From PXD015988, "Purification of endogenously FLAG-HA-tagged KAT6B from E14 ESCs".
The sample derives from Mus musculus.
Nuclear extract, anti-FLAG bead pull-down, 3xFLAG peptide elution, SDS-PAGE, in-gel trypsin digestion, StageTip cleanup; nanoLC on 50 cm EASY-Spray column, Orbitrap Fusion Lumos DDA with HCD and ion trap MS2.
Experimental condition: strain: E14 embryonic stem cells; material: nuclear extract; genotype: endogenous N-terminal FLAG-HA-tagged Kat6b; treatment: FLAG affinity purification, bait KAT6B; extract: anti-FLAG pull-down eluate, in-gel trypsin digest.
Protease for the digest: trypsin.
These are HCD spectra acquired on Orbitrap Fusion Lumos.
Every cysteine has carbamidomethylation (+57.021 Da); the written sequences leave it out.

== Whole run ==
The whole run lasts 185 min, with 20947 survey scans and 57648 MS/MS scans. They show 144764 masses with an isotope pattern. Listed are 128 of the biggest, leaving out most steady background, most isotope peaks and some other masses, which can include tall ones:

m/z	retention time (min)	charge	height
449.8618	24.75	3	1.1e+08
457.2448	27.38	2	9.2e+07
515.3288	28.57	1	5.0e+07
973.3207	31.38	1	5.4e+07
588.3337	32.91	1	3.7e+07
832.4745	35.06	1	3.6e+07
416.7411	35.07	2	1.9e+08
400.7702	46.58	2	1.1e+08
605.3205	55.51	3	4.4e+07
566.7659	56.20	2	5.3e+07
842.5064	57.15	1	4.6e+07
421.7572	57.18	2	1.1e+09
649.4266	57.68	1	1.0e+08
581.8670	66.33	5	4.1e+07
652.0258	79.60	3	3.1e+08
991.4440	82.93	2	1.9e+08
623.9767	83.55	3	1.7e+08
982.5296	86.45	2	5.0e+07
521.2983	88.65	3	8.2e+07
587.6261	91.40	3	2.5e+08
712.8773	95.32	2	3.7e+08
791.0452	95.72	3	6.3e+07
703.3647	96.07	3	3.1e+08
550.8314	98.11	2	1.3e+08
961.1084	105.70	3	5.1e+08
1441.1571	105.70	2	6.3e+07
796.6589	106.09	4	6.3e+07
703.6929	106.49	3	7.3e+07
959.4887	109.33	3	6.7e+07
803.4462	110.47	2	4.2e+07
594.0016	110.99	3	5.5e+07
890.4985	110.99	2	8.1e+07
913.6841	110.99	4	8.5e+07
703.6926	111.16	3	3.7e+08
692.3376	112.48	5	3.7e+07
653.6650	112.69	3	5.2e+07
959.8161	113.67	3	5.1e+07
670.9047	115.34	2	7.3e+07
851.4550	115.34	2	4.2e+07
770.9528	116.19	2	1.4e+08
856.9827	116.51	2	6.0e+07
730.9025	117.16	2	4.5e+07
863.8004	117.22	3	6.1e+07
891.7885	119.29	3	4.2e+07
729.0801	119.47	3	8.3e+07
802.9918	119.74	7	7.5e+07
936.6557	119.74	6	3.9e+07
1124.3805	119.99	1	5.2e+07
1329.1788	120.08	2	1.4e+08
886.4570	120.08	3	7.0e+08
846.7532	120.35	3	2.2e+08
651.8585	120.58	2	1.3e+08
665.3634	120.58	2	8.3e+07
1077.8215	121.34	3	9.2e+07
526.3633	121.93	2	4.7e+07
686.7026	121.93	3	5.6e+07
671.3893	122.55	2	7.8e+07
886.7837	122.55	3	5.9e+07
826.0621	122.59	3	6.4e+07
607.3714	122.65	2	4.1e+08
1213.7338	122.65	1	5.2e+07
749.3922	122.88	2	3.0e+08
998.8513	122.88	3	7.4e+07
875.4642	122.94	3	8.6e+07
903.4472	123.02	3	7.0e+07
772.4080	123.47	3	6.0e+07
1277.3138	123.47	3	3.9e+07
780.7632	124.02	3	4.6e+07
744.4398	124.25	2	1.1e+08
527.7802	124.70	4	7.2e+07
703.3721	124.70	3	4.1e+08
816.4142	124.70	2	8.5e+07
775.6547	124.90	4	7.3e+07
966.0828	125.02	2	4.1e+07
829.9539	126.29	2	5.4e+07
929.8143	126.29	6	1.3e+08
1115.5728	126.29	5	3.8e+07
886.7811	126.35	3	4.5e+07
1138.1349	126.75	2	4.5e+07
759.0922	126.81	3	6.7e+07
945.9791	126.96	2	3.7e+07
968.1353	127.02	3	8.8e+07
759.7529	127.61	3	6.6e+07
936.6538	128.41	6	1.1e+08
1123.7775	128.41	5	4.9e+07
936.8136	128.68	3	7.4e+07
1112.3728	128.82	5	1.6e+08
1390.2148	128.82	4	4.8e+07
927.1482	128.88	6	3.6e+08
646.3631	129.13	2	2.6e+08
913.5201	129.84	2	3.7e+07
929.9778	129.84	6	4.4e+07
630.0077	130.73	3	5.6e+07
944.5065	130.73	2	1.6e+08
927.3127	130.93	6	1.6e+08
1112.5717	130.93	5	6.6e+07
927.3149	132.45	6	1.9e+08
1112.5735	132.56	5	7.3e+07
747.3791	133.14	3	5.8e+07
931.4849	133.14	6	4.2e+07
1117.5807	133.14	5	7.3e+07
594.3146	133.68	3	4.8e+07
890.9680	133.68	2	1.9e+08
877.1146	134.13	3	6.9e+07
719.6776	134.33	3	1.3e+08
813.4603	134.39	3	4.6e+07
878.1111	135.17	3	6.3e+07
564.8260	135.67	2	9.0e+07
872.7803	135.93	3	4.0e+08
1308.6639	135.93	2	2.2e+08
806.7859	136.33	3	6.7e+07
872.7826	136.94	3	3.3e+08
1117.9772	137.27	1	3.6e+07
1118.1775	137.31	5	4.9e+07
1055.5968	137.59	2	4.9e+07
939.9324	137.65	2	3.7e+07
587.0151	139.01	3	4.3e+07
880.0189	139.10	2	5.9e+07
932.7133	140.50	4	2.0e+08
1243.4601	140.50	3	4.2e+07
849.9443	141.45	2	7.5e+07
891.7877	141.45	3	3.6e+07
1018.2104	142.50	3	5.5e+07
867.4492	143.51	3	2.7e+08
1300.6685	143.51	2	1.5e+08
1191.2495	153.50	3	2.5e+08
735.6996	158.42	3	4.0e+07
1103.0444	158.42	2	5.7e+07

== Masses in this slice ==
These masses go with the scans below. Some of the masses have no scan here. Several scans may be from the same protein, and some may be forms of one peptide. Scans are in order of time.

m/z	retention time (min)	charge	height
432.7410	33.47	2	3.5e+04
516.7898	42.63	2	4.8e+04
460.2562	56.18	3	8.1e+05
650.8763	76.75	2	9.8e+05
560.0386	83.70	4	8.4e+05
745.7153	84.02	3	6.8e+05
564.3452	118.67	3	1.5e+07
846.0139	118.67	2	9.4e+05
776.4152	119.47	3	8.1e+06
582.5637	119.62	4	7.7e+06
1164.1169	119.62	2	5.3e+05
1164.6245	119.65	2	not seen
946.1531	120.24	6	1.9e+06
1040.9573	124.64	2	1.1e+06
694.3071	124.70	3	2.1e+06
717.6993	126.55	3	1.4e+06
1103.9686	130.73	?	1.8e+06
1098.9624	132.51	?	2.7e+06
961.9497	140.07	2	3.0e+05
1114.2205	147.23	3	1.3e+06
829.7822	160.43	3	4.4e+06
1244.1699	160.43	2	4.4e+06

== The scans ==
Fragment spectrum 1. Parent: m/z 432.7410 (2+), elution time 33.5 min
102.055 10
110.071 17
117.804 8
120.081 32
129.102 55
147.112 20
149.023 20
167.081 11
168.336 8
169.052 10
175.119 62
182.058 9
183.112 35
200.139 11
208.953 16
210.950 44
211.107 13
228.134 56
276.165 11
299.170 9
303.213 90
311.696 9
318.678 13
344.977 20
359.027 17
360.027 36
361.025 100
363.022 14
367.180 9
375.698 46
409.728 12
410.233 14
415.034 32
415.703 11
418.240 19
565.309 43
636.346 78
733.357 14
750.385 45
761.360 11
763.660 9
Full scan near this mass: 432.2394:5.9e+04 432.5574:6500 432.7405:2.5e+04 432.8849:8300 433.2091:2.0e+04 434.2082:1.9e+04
Best candidate: LNAFDKR isolated at M+1
Certainty: 0.99
From: Small subunit processome component 20 homolog (Utp20, Q5XG71)
Matched peaks:
mz,ion
175.119,y1
303.213,y2
418.240,y3
565.309,y4
636.346,y5
318.678,y5++
750.385,y6
375.698,y6++
228.134,b2
299.170,b3
733.357,y6-NH3
367.180,y6-NH3++
211.107,b2-NH3
200.139,a2
120.081,immonium F

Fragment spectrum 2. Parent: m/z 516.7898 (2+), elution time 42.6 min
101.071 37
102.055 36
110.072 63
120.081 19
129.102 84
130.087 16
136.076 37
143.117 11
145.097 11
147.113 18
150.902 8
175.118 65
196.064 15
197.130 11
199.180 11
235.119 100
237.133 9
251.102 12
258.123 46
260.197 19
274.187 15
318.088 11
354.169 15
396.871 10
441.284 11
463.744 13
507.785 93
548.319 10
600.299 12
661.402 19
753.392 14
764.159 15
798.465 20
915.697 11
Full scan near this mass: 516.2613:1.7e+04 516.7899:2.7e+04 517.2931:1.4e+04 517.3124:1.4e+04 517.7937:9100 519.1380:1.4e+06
Best candidate: HPHILPYR
Certainty: 0.95
From: Small subunit processome component 20 homolog (Utp20, Q5XG71)
Matched peaks:
mz,ion
175.118,y1
548.319,y4
661.402,y5
798.465,y6
235.119,b2
354.169,b3-H2O
507.785,parent-H2O++
110.072,immonium H
136.076,immonium Y

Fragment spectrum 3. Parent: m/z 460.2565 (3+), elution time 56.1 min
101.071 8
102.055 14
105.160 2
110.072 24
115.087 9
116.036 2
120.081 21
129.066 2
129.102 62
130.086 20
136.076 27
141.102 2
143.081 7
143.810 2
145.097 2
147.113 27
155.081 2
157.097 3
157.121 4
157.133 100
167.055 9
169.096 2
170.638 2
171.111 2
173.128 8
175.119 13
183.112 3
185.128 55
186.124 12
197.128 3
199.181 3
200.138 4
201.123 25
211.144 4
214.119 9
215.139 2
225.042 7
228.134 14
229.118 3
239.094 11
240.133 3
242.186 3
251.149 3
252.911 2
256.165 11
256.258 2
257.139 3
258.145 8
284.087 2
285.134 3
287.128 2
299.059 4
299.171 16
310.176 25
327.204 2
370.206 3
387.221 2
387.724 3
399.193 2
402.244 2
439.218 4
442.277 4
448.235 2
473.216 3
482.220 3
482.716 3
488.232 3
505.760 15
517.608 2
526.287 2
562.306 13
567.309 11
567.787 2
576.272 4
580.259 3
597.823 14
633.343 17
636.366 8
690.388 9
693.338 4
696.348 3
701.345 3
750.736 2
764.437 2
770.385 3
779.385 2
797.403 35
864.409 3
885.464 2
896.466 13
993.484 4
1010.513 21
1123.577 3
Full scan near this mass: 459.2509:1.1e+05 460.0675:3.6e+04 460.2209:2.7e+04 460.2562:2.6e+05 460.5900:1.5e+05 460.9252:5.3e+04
Best candidate: LAALNVTEKEYK
Certainty: 0.99
From: Small subunit processome component 20 homolog (Utp20, Q5XG71)
Matched peaks:
mz,ion
147.113,y1
310.176,y2
439.218,y3
567.309,y4
696.348,y5
797.403,y6
896.466,y7
1010.513,y8
505.760,y8++
562.306,y9++
597.823,y10++
633.343,y11++
185.128,b2
256.165,b3
129.102,y1-H2O
130.086,y1-NH3
779.385,y6-H2O
993.484,y8-NH3
526.287,b10-H2O++
157.133,a2
115.087,internal AA-CO
143.081,internal AA
173.128,internal VT-CO
183.112,internal VT-H2O
186.124,internal NV-CO
200.138,internal LN-CO
201.123,internal VT
214.119,internal NV
228.134,internal LN
240.133,internal EK-H2O
258.145,internal EK
299.171,internal ALN
327.204,internal LNV
370.206,internal AALN
488.232,internal TEKE
102.055,immonium E
136.076,immonium Y

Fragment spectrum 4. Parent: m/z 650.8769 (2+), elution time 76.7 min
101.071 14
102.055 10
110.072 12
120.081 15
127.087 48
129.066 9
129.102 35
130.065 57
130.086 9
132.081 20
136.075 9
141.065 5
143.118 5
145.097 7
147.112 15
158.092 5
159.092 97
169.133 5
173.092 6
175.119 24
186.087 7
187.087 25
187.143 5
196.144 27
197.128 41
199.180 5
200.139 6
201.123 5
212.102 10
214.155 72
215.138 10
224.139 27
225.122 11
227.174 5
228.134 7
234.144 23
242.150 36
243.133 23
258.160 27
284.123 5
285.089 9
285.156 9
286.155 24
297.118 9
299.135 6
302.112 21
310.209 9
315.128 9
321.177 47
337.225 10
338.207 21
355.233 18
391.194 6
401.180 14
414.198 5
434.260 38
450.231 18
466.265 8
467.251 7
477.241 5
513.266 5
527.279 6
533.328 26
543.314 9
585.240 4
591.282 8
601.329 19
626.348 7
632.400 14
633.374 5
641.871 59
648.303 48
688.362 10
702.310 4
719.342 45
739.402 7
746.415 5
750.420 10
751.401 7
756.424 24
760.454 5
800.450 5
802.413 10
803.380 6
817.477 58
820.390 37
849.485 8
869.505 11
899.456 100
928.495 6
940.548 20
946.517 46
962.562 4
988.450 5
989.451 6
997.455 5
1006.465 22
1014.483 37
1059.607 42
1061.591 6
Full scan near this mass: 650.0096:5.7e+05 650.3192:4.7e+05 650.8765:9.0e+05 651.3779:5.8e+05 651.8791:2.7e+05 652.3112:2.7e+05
Best candidate: QLLEGQVVLSSK
Certainty: 0.99
From: Small subunit processome component 20 homolog (Utp20, Q5XG71)
Matched peaks:
mz,ion
147.112,y1
234.144,y2
321.177,y3
434.260,y4
533.328,y5
632.400,y6
760.454,y7
817.477,y8
946.517,y9
1059.607,y10
242.150,b2
355.233,b3
129.102,y1-H2O
130.086,y1-NH3
800.450,y8-NH3
224.139,b2-H2O
225.122,b2-NH3
337.225,b3-H2O
338.207,b3-NH3
466.265,b4-H2O
467.251,b4-NH3
750.420,b7-H2O
751.401,b7-NH3
849.485,b8-H2O
962.562,b9-H2O
101.071,a1
214.155,a2
641.871,parent-H2O++
285.156,internal GQV
297.118,internal EGQ-H2O
315.128,internal EGQ
414.198,internal EGQV
102.055,immonium E

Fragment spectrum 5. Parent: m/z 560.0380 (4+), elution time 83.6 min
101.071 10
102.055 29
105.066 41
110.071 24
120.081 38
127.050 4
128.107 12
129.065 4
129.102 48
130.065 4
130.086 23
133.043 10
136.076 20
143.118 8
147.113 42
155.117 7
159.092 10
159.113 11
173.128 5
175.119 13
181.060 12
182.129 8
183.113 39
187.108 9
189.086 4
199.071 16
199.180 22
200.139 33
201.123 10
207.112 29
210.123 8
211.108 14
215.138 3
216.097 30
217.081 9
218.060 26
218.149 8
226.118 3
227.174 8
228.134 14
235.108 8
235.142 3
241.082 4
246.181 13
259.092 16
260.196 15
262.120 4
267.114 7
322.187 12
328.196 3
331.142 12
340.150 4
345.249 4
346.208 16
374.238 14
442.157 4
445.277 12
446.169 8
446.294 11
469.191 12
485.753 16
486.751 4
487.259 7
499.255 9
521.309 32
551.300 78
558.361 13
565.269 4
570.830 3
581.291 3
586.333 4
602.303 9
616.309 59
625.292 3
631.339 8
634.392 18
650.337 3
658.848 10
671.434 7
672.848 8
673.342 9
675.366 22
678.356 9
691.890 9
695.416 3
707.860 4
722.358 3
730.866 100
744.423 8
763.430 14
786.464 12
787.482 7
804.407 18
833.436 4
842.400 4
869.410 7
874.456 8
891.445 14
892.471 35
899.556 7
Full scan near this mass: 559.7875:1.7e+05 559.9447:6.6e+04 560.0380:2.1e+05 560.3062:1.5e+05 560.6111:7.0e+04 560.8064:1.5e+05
Best candidate: SFKEEIVHFNISEDNTVVK isolated at M+2
Certainty: 0.99
From: Small subunit processome component 20 homolog (Utp20, Q5XG71)
Matched peaks:
mz,ion
147.113,y1
246.181,y2
345.249,y3
173.128,y3++
446.294,y4
675.366,y6
804.407,y7
891.445,y8
235.108,b2
833.436,b7
485.753,b8++
616.309,b10++
672.848,b11++
129.102,y1-H2O
130.086,y1-NH3
215.138,y4-NH3++
707.860,b12-NH3++
207.112,a2
102.055,immonium E
110.071,immonium H
120.081,immonium F

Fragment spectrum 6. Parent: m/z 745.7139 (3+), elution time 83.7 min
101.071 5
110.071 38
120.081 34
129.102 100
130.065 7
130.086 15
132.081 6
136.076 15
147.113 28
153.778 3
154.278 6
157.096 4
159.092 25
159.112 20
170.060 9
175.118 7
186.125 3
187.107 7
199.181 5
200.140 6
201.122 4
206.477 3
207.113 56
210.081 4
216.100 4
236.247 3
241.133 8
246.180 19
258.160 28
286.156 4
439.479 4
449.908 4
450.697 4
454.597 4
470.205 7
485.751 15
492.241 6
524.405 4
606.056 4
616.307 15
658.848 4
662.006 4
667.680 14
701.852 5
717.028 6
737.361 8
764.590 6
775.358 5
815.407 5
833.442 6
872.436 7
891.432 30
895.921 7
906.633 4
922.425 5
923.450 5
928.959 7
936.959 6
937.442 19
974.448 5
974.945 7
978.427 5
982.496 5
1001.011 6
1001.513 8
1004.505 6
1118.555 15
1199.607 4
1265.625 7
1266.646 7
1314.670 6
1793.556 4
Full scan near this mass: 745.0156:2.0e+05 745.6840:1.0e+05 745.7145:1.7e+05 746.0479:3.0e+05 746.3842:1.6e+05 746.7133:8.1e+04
Best candidate: SFKEEIVHFNISEDNTVVK
Certainty: 0.99
From: Small subunit processome component 20 homolog (Utp20, Q5XG71)
Matched peaks:
mz,ion
147.113,y1
246.180,y2
891.432,y8
1004.505,y9
1118.555,y10
1265.625,y11
701.852,y12++
872.436,y15++
936.959,y16++
1001.011,y17++
667.680,y17+++
492.241,b4
833.442,b7
485.751,b8++
616.307,b10++
129.102,y1-H2O
130.086,y1-NH3
937.442,b16-NH3++
207.113,a2
201.122,internal IS
110.071,immonium H
120.081,immonium F
1001.513,y17++ 13C

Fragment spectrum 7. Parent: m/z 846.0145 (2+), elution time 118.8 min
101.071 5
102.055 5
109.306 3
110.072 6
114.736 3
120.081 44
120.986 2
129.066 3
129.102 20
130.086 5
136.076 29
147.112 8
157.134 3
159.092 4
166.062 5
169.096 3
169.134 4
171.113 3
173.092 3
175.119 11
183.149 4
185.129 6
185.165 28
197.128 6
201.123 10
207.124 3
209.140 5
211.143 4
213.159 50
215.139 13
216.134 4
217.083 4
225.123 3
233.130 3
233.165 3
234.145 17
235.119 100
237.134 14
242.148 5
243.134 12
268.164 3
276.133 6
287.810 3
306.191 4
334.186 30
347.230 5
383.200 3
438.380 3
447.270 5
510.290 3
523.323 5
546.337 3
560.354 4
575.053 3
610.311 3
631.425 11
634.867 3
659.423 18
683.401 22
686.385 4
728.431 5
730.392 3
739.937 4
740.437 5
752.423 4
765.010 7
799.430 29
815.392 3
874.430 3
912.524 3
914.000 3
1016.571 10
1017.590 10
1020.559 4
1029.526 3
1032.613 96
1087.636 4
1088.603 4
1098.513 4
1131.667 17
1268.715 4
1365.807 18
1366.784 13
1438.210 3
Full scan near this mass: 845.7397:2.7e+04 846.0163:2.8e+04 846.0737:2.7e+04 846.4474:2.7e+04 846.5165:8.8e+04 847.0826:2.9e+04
Best candidate: LVLPHVPAILQYLSK
Certainty: 0.99
From: Small subunit processome component 20 homolog (Utp20, Q5XG71)
Matched peaks:
mz,ion
147.112,y1
234.145,y2
347.230,y3
510.290,y4
1032.613,y9
1131.667,y10
1268.715,y11
634.867,y11++
1365.807,y12
683.401,y12++
739.937,y13++
213.159,b2
560.354,b5
659.423,b6
129.102,y1-H2O
130.086,y1-NH3
216.134,y2-H2O
185.165,a2
631.425,a6
268.164,internal VPA
334.186,internal PHV
447.270,internal VLPH
523.323,internal PAILQ
686.385,internal PAILQY
101.071,immonium Q
110.072,immonium H
136.076,immonium Y
740.437,y13++ 13C

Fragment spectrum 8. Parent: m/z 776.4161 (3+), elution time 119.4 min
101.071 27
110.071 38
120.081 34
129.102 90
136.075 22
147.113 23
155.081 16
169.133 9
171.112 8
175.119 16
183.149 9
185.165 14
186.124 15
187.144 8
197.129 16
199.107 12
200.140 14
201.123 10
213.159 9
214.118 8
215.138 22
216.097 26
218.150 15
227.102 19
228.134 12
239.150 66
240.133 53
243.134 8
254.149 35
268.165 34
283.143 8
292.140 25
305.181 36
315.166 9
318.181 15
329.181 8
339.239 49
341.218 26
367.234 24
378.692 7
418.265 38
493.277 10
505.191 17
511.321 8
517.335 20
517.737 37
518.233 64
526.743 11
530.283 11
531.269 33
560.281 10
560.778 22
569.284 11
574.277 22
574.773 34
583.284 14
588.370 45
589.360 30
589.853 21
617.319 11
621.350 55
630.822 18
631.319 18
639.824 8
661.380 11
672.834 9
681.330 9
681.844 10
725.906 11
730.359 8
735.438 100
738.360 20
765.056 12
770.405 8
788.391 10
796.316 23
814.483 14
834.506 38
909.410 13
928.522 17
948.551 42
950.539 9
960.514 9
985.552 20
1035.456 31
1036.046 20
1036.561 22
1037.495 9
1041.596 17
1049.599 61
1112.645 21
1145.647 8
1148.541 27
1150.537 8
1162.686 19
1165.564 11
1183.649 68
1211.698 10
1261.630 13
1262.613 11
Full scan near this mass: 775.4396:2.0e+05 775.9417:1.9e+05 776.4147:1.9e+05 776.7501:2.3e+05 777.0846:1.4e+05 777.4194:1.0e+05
Best candidate: QKPGHPEYDILTNVFAVLSAK
Certainty: 0.99
From: Small subunit processome component 20 homolog (Utp20, Q5XG71)
Matched peaks:
mz,ion
147.113,y1
218.150,y2
305.181,y3
418.265,y4
517.335,y5
588.370,y6
735.438,y7
834.506,y8
948.551,y9
1049.599,y10
1162.686,y11
1036.046,y19++
526.743,b9++
1165.564,b10
583.284,b10++
639.824,b11++
129.102,y1-H2O
200.140,y2-H2O
201.123,y2-NH3
1145.647,y11-NH3
239.150,b2-H2O
240.133,b2-NH3
120.081,b2-H2O++
530.283,b5-H2O
531.269,b5-NH3
378.692,b7-H2O++
1035.456,b9-NH3
517.737,b9-H2O++
518.233,b9-NH3++
1148.541,b10-NH3
574.277,b10-H2O++
574.773,b10-NH3++
1261.630,b11-NH3
630.822,b11-H2O++
631.319,b11-NH3++
681.844,b12-NH3++
738.360,b13-H2O++
788.391,b14-NH3++
101.071,a1
155.081,internal PG
171.112,internal AV
186.124,internal NV-CO
187.144,internal LT-CO
197.129,internal LT-H2O
199.107,internal PE-CO
214.118,internal NV
215.138,internal LT
216.097,internal TN
227.102,internal PE
292.140,internal PGH
315.166,internal TNV
318.181,internal VFA
329.181,internal LTN
505.191,internal PEYD
110.071,immonium H
136.075,immonium Y
Further peaks fit a co-eluting peptide: IVQVALNGLENILR, charge 2, m/z 776.46; its peaks: y1 175.119, b2 213.159, b3 341.218, b5 511.321, y7 814.483, y8 928.522, y10 1112.645

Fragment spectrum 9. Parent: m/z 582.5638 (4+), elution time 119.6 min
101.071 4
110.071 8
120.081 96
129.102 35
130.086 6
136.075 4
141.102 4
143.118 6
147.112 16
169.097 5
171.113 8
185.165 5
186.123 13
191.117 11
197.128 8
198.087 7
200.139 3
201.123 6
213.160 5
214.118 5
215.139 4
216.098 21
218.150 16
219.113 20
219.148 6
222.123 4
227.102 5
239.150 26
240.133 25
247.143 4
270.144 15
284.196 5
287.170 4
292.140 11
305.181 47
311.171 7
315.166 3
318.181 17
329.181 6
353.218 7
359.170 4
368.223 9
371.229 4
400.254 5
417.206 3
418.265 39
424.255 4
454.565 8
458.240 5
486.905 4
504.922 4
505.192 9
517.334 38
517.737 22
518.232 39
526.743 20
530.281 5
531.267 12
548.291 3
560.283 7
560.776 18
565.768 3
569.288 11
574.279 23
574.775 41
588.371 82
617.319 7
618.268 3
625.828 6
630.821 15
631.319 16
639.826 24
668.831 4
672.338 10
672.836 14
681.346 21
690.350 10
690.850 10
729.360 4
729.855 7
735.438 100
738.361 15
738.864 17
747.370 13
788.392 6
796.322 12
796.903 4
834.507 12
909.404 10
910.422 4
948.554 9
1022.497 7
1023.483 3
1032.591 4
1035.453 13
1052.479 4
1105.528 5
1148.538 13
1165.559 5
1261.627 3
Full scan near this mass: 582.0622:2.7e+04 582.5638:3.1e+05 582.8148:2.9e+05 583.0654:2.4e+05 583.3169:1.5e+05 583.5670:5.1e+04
The same neutral mass as scan 8, at another charge and at about the same time. Shared peaks include scan 8's y2, y3, y4, y5, y6, y7, y8 and y9.
Best candidate: QKPGHPEYDILTNVFAVLSAK
Certainty: 0.99
From: Small subunit processome component 20 homolog (Utp20, Q5XG71)
Matched peaks:
mz,ion
147.112,y1
218.150,y2
305.181,y3
418.265,y4
517.334,y5
588.371,y6
735.438,y7
368.223,y7++
834.507,y8
948.554,y9
548.291,b5
1052.479,b9
526.743,b9++
1165.559,b10
639.826,b11++
690.350,b12++
747.370,b13++
796.903,b14++
129.102,y1-H2O
130.086,y1-NH3
200.139,y2-H2O
201.123,y2-NH3
287.170,y3-H2O
400.254,y4-H2O
239.150,b2-H2O
240.133,b2-NH3
120.081,b2-H2O++
169.097,b3-NH3++
530.281,b5-H2O
531.267,b5-NH3
1035.453,b9-NH3
517.737,b9-H2O++
518.232,b9-NH3++
1148.538,b10-NH3
574.279,b10-H2O++
574.775,b10-NH3++
1261.627,b11-NH3
630.821,b11-H2O++
631.319,b11-NH3++
681.346,b12-H2O++
738.361,b13-H2O++
738.864,b13-NH3++
788.392,b14-NH3++
101.071,a1
143.118,internal AV-CO
171.113,internal AV
185.165,internal VL-CO
186.123,internal NV-CO
191.117,internal FA-CO
197.128,internal LT-H2O
198.087,internal TN-H2O
213.160,internal VL
214.118,internal NV
215.139,internal LT
216.098,internal TN
219.113,internal FA
219.148,internal VF-CO
227.102,internal PE
247.143,internal VF
284.196,internal AVL
292.140,internal PGH
311.171,internal LTN-H2O
315.166,internal TNV
318.181,internal VFA
329.181,internal LTN
371.229,internal AVLS
505.192,internal PEYD
110.071,immonium H
136.075,immonium Y
690.850,b12++ 13C

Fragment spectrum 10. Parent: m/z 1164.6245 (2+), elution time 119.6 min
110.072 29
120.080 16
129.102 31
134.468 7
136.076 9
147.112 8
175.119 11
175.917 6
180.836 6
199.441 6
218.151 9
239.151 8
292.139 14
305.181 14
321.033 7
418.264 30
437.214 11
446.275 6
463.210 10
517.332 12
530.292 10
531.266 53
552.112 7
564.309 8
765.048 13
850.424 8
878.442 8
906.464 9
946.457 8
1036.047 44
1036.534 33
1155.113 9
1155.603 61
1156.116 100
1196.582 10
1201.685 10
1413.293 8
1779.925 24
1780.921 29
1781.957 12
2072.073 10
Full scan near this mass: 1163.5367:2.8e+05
Best candidate: QKPGHPEYDILTNVFAVLSAK isolated at M+1
Certainty: 0.75
Next best: QKPGHPEYDILTN(deam)VFAVLSAK, 0.15
Deamidation and a 13C precursor both add about 1 Da.
From: Small subunit processome component 20 homolog (Utp20, Q5XG71)
Matched peaks (best match):
mz,ion
147.112,y1
218.151,y2
305.181,y3
418.264,y4
517.332,y5
1036.047,y19++
129.102,y1-H2O
239.151,b2-H2O
531.266,b5-NH3
1155.113,parent-H2O++
1155.603,parent-NH3++
292.139,internal PGH
110.072,immonium H
120.080,immonium F
136.076,immonium Y

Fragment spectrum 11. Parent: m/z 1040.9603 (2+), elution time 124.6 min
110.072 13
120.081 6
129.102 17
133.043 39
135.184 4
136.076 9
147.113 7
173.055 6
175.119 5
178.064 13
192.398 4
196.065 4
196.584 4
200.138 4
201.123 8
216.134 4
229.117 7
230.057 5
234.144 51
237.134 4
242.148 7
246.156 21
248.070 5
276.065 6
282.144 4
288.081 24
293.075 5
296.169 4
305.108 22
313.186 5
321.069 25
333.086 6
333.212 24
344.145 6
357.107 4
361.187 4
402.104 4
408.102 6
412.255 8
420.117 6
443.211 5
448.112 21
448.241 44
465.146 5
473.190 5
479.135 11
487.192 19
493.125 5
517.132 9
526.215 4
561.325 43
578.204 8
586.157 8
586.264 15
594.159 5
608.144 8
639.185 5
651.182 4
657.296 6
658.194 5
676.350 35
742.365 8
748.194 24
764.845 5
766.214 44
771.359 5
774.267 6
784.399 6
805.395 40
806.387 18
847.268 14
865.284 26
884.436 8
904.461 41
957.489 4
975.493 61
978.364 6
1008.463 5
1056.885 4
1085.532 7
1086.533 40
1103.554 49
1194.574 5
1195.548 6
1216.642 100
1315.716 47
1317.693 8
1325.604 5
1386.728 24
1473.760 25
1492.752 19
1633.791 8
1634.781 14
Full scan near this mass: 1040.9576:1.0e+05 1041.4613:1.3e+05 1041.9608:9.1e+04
Best candidate: DGDCCSAVIQAVEDLDVSK
Certainty: 0.99
From: Small subunit processome component 20 homolog (Utp20, Q5XG71)
Matched peaks:
mz,ion
147.113,y1
234.144,y2
333.212,y3
448.241,y4
561.325,y5
676.350,y6
805.395,y7
904.461,y8
975.493,y9
1103.554,y10
1216.642,y11
1315.716,y12
1386.728,y13
1473.760,y14
1633.791,y15
173.055,b2
288.081,b3
448.112,b4
608.144,b5
766.214,b7
865.284,b8
978.364,b9
129.102,y1-H2O
216.134,y2-H2O
957.489,y9-H2O
1085.532,y10-H2O
1086.533,y10-NH3
748.194,b7-H2O
847.268,b8-H2O
420.117,a4
201.123,internal VE-CO
229.117,internal VE
230.057,internal CS-H2O
242.148,internal IQ
248.070,internal CS
276.065,internal DC
293.075,internal CC-CO
313.186,internal IQA
321.069,internal CC
333.086,internal GDC
344.145,internal VED
408.102,internal CCS
412.255,internal AVIQ
443.211,internal DLDV
473.190,internal EDLD
479.135,internal CCSA
133.043,immonium C(cam)
1634.781,y15 13C

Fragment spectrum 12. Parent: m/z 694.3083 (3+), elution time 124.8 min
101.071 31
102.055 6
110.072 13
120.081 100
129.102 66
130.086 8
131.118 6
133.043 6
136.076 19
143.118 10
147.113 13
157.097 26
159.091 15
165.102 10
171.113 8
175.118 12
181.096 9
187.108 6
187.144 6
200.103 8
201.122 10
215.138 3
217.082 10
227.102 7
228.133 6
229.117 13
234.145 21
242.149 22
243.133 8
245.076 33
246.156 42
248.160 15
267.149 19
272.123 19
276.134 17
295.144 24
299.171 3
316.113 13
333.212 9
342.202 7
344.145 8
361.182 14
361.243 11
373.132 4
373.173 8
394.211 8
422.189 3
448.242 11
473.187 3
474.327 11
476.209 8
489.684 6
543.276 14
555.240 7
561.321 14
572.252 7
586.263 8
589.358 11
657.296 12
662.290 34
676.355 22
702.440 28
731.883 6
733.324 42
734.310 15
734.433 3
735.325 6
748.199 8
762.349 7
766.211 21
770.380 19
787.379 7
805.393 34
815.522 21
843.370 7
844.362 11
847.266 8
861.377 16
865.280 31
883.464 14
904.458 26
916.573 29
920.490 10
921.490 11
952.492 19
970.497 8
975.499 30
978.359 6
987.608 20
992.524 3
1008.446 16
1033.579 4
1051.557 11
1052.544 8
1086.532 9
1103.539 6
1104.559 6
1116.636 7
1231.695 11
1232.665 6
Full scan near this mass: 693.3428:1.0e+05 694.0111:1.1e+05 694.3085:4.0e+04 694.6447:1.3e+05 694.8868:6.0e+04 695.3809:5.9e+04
Same neutral mass as scan 11, at another charge and at about the same time. The peaks in common include that scan's y2, y3, y4, y5, y6, y7, y8 and y9.
Best candidate: DGDCCSAVIQAVEDLDVSK
Certainty: 0.99
From: Small subunit processome component 20 homolog (Utp20, Q5XG71)
Matched peaks:
mz,ion
147.113,y1
234.145,y2
333.212,y3
448.242,y4
561.321,y5
676.355,y6
805.393,y7
904.458,y8
975.499,y9
766.211,b7
865.280,b8
978.359,b9
129.102,y1-H2O
130.086,y1-NH3
787.379,y7-H2O
1086.532,y10-NH3
543.276,y10-H2O++
748.199,b7-H2O
847.266,b8-H2O
299.171,internal QAV
344.145,internal VED
473.187,internal EDLD
101.071,immonium Q
102.055,immonium E
133.043,immonium C(cam)

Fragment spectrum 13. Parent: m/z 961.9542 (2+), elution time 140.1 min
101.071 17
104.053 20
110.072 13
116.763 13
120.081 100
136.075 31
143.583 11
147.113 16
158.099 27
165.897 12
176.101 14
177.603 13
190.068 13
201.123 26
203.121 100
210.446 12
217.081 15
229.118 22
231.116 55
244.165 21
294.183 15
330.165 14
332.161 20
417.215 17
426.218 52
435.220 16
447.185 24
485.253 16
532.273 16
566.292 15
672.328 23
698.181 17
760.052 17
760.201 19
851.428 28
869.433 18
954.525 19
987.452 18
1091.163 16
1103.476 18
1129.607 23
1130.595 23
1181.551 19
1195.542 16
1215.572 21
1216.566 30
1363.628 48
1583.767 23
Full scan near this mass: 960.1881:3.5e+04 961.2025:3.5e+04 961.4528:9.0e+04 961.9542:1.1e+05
Best candidate: MVTDIFLDWESYQFK isolated at M+1
Certainty: 0.99
From: Small subunit processome component 20 homolog (Utp20, Q5XG71)
Matched peaks:
mz,ion
147.113,y1
294.183,y2
672.328,y5
987.452,y7
1215.572,y9
231.116,b2
332.161,b3
447.185,b4
203.121,a2
330.165,internal TDI
101.071,immonium Q
104.053,immonium M
120.081,immonium F
136.075,immonium Y
1216.566,y9 13C

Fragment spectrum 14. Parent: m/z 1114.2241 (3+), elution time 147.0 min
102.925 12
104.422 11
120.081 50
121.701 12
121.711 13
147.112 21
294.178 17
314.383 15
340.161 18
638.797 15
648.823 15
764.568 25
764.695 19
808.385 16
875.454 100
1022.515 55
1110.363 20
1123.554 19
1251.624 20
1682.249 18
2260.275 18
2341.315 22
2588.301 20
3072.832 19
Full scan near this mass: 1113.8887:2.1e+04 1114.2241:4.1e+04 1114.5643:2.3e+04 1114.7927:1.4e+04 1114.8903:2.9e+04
Best candidate: SQTESVQHDYTLILSCLIQTFPNQLEFK isolated at M+1
Certainty: 0.60
From: Small subunit processome component 20 homolog (Utp20, Q5XG71), if the peptide is right
Matched peaks:
mz,ion
147.112,y1
294.178,y2
875.454,y7
1022.515,y8
1251.624,y10
340.161,internal PNQ
120.081,immonium F

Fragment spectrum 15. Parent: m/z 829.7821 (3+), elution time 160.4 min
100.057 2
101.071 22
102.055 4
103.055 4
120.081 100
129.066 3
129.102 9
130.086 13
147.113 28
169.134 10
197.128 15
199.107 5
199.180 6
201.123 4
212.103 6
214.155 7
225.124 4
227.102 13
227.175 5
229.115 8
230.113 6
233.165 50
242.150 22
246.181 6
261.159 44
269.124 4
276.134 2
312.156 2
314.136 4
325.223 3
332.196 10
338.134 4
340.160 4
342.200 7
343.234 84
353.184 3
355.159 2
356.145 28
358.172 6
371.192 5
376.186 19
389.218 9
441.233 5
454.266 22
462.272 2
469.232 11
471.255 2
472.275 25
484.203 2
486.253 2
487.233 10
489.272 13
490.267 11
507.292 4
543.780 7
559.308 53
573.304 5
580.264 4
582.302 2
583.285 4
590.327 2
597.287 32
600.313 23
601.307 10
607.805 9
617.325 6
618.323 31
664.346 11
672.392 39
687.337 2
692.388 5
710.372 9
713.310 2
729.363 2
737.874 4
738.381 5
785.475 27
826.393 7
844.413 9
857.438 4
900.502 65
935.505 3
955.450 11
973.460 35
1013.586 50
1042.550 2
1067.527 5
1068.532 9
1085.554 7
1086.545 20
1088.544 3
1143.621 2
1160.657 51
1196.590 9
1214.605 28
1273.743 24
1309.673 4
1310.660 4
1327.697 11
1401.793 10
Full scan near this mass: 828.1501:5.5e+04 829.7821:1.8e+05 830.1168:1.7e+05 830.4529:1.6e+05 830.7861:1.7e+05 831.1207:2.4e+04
Best candidate: FLAGTQPEEIQLFLDLLSEPVK
Certainty: 0.99
From: Small subunit processome component 20 homolog (Utp20, Q5XG71)
Matched peaks:
mz,ion
147.113,y1
246.181,y2
343.234,y3
472.275,y4
559.308,y5
672.392,y6
785.475,y7
900.502,y8
1013.586,y9
507.292,y9++
1160.657,y10
1273.743,y11
1401.793,y12
935.505,y16++
261.159,b2
332.196,b3
389.218,b4
490.267,b5
618.323,b6
844.413,b8
973.460,b9
1086.545,b10
1214.605,b11
1327.697,b12
129.102,y1-H2O
130.086,y1-NH3
325.223,y3-H2O
454.266,y4-H2O
1143.621,y10-NH3
600.313,b6-H2O
955.450,b9-H2O
1068.532,b10-H2O
1196.590,b11-H2O
1309.673,b12-H2O
1310.660,b12-NH3
233.165,a2
462.272,a5
590.327,a6
129.066,internal AG
169.134,internal PV-CO
197.128,internal PV
199.107,internal PE-CO
199.180,internal LL-CO
201.123,internal LS
212.103,internal TQ-H2O
214.155,internal IQ-CO
227.102,internal PE
227.175,internal LL
230.113,internal TQ
242.150,internal IQ
314.136,internal SEP
338.134,internal PEE-H2O
342.200,internal LDL
353.184,internal EIQ-H2O
355.159,internal QPE
356.145,internal PEE
358.172,internal AGTQ
371.192,internal EIQ
376.186,internal FLD
469.232,internal PEEI
484.203,internal QPEE
489.272,internal LFLD
597.287,internal PEEIQ
710.372,internal PEEIQL
101.071,immonium Q
102.055,immonium E
120.081,immonium F

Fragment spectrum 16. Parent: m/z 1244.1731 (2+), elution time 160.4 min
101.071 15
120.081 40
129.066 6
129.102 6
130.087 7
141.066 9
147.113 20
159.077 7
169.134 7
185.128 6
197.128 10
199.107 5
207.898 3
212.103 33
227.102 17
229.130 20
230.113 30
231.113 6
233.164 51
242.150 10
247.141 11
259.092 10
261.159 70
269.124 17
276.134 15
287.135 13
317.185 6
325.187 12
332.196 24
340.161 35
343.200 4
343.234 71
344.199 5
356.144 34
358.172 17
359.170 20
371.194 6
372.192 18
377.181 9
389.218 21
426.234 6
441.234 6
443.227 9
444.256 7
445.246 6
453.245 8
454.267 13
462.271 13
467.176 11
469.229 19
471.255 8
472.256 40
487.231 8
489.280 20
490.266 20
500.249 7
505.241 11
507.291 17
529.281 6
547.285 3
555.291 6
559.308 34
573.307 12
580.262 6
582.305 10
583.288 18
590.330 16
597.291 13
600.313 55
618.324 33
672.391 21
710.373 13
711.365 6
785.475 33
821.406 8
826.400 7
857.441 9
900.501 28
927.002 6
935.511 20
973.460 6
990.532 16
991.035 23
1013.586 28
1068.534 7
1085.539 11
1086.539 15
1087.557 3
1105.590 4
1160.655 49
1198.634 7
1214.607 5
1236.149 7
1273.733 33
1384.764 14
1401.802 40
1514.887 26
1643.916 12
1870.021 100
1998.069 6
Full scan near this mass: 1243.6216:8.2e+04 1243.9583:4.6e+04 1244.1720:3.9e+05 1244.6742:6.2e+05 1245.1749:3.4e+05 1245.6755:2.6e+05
Same neutral mass as scan 15, in a different charge state and at about the same time. Shared peaks include that scan's y6, y7, y8, y9, y10, y11, y12 and y16++.
Best candidate: FLAGTQPEEIQLFLDLLSEPVK
Certainty: 0.99
From: Small subunit processome component 20 homolog (Utp20, Q5XG71)
Matched peaks:
mz,ion
147.113,y1
343.234,y3
559.308,y5
672.391,y6
785.475,y7
900.501,y8
1013.586,y9
1160.655,y10
1273.733,y11
1401.802,y12
1514.887,y13
1643.916,y14
1870.021,y16
935.511,y16++
1998.069,y17
261.159,b2
332.196,b3
389.218,b4
490.266,b5
618.324,b6
973.460,b9
1086.539,b10
1214.607,b11
129.102,y1-H2O
130.087,y1-NH3
454.267,y4-H2O
1384.764,y12-NH3
927.002,y16-NH3++
990.532,y17-H2O++
991.035,y17-NH3++
1105.590,y20-NH3++
472.256,b5-H2O
600.313,b6-H2O
1068.534,b10-H2O
233.164,a2
462.271,a5
590.330,a6
129.066,internal AG
141.066,internal GT-H2O
159.077,internal GT
169.134,internal PV-CO
185.128,internal LA
197.128,internal PV
199.107,internal PE-CO
212.103,internal TQ-H2O
227.102,internal PE
230.113,internal TQ
242.150,internal IQ
259.092,internal EE
269.124,internal GTQ-H2O
287.135,internal GTQ
343.200,internal LAGT
356.144,internal PEE
358.172,internal AGTQ
371.194,internal EIQ
469.229,internal PEEI
597.291,internal PEEIQ
710.373,internal PEEIQL
101.071,immonium Q
120.081,immonium F

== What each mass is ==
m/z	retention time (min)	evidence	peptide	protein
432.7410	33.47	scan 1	LNAFDKR isolated at M+1	Utp20
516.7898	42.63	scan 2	HPHILPYR	Utp20
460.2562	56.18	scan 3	LAALNVTEKEYK	Utp20
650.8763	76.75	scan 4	QLLEGQVVLSSK	Utp20
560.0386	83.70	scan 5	SFKEEIVHFNISEDNTVVK isolated at M+2	Utp20
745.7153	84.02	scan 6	SFKEEIVHFNISEDNTVVK	Utp20
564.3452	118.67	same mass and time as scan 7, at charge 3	LVLPHVPAILQYLSK	Utp20
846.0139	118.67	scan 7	LVLPHVPAILQYLSK	Utp20
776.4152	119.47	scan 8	QKPGHPEYDILTNVFAVLSAK	Utp20
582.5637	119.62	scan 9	QKPGHPEYDILTNVFAVLSAK	Utp20
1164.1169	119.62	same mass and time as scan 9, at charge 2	QKPGHPEYDILTNVFAVLSAK	Utp20
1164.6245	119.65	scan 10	QKPGHPEYDILTNVFAVLSAK isolated at M+1 (uncertain)	Utp20
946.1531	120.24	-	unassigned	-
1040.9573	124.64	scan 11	DGDCCSAVIQAVEDLDVSK	Utp20
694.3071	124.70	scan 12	DGDCCSAVIQAVEDLDVSK	Utp20
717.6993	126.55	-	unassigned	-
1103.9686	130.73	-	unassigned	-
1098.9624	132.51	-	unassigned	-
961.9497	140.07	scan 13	MVTDIFLDWESYQFK isolated at M+1	Utp20
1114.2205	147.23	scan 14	SQTESVQHDYTLILSCLIQTFPNQLEFK isolated at M+1 (uncertain)	Utp20, if the peptide is right
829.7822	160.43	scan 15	FLAGTQPEEIQLFLDLLSEPVK	Utp20
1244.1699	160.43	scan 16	FLAGTQPEEIQLFLDLLSEPVK	Utp20

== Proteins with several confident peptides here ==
- Scans 1, 2, 3, 4, 5, 6, 7, 8, 9, 10, 11, 12, 13, 15 and 16: 10 peptides of Small subunit processome component 20 homolog (Utp20, Q5XG71). These scans cover residues 966-973, 984-1002, 1045-1066, 1070-1088, 1159-1173, 1223-1243, 1298-1312, 1432-1438, 1503-1514 and 1595-1606 of its 2788 residues. Scan 14 may belong here too.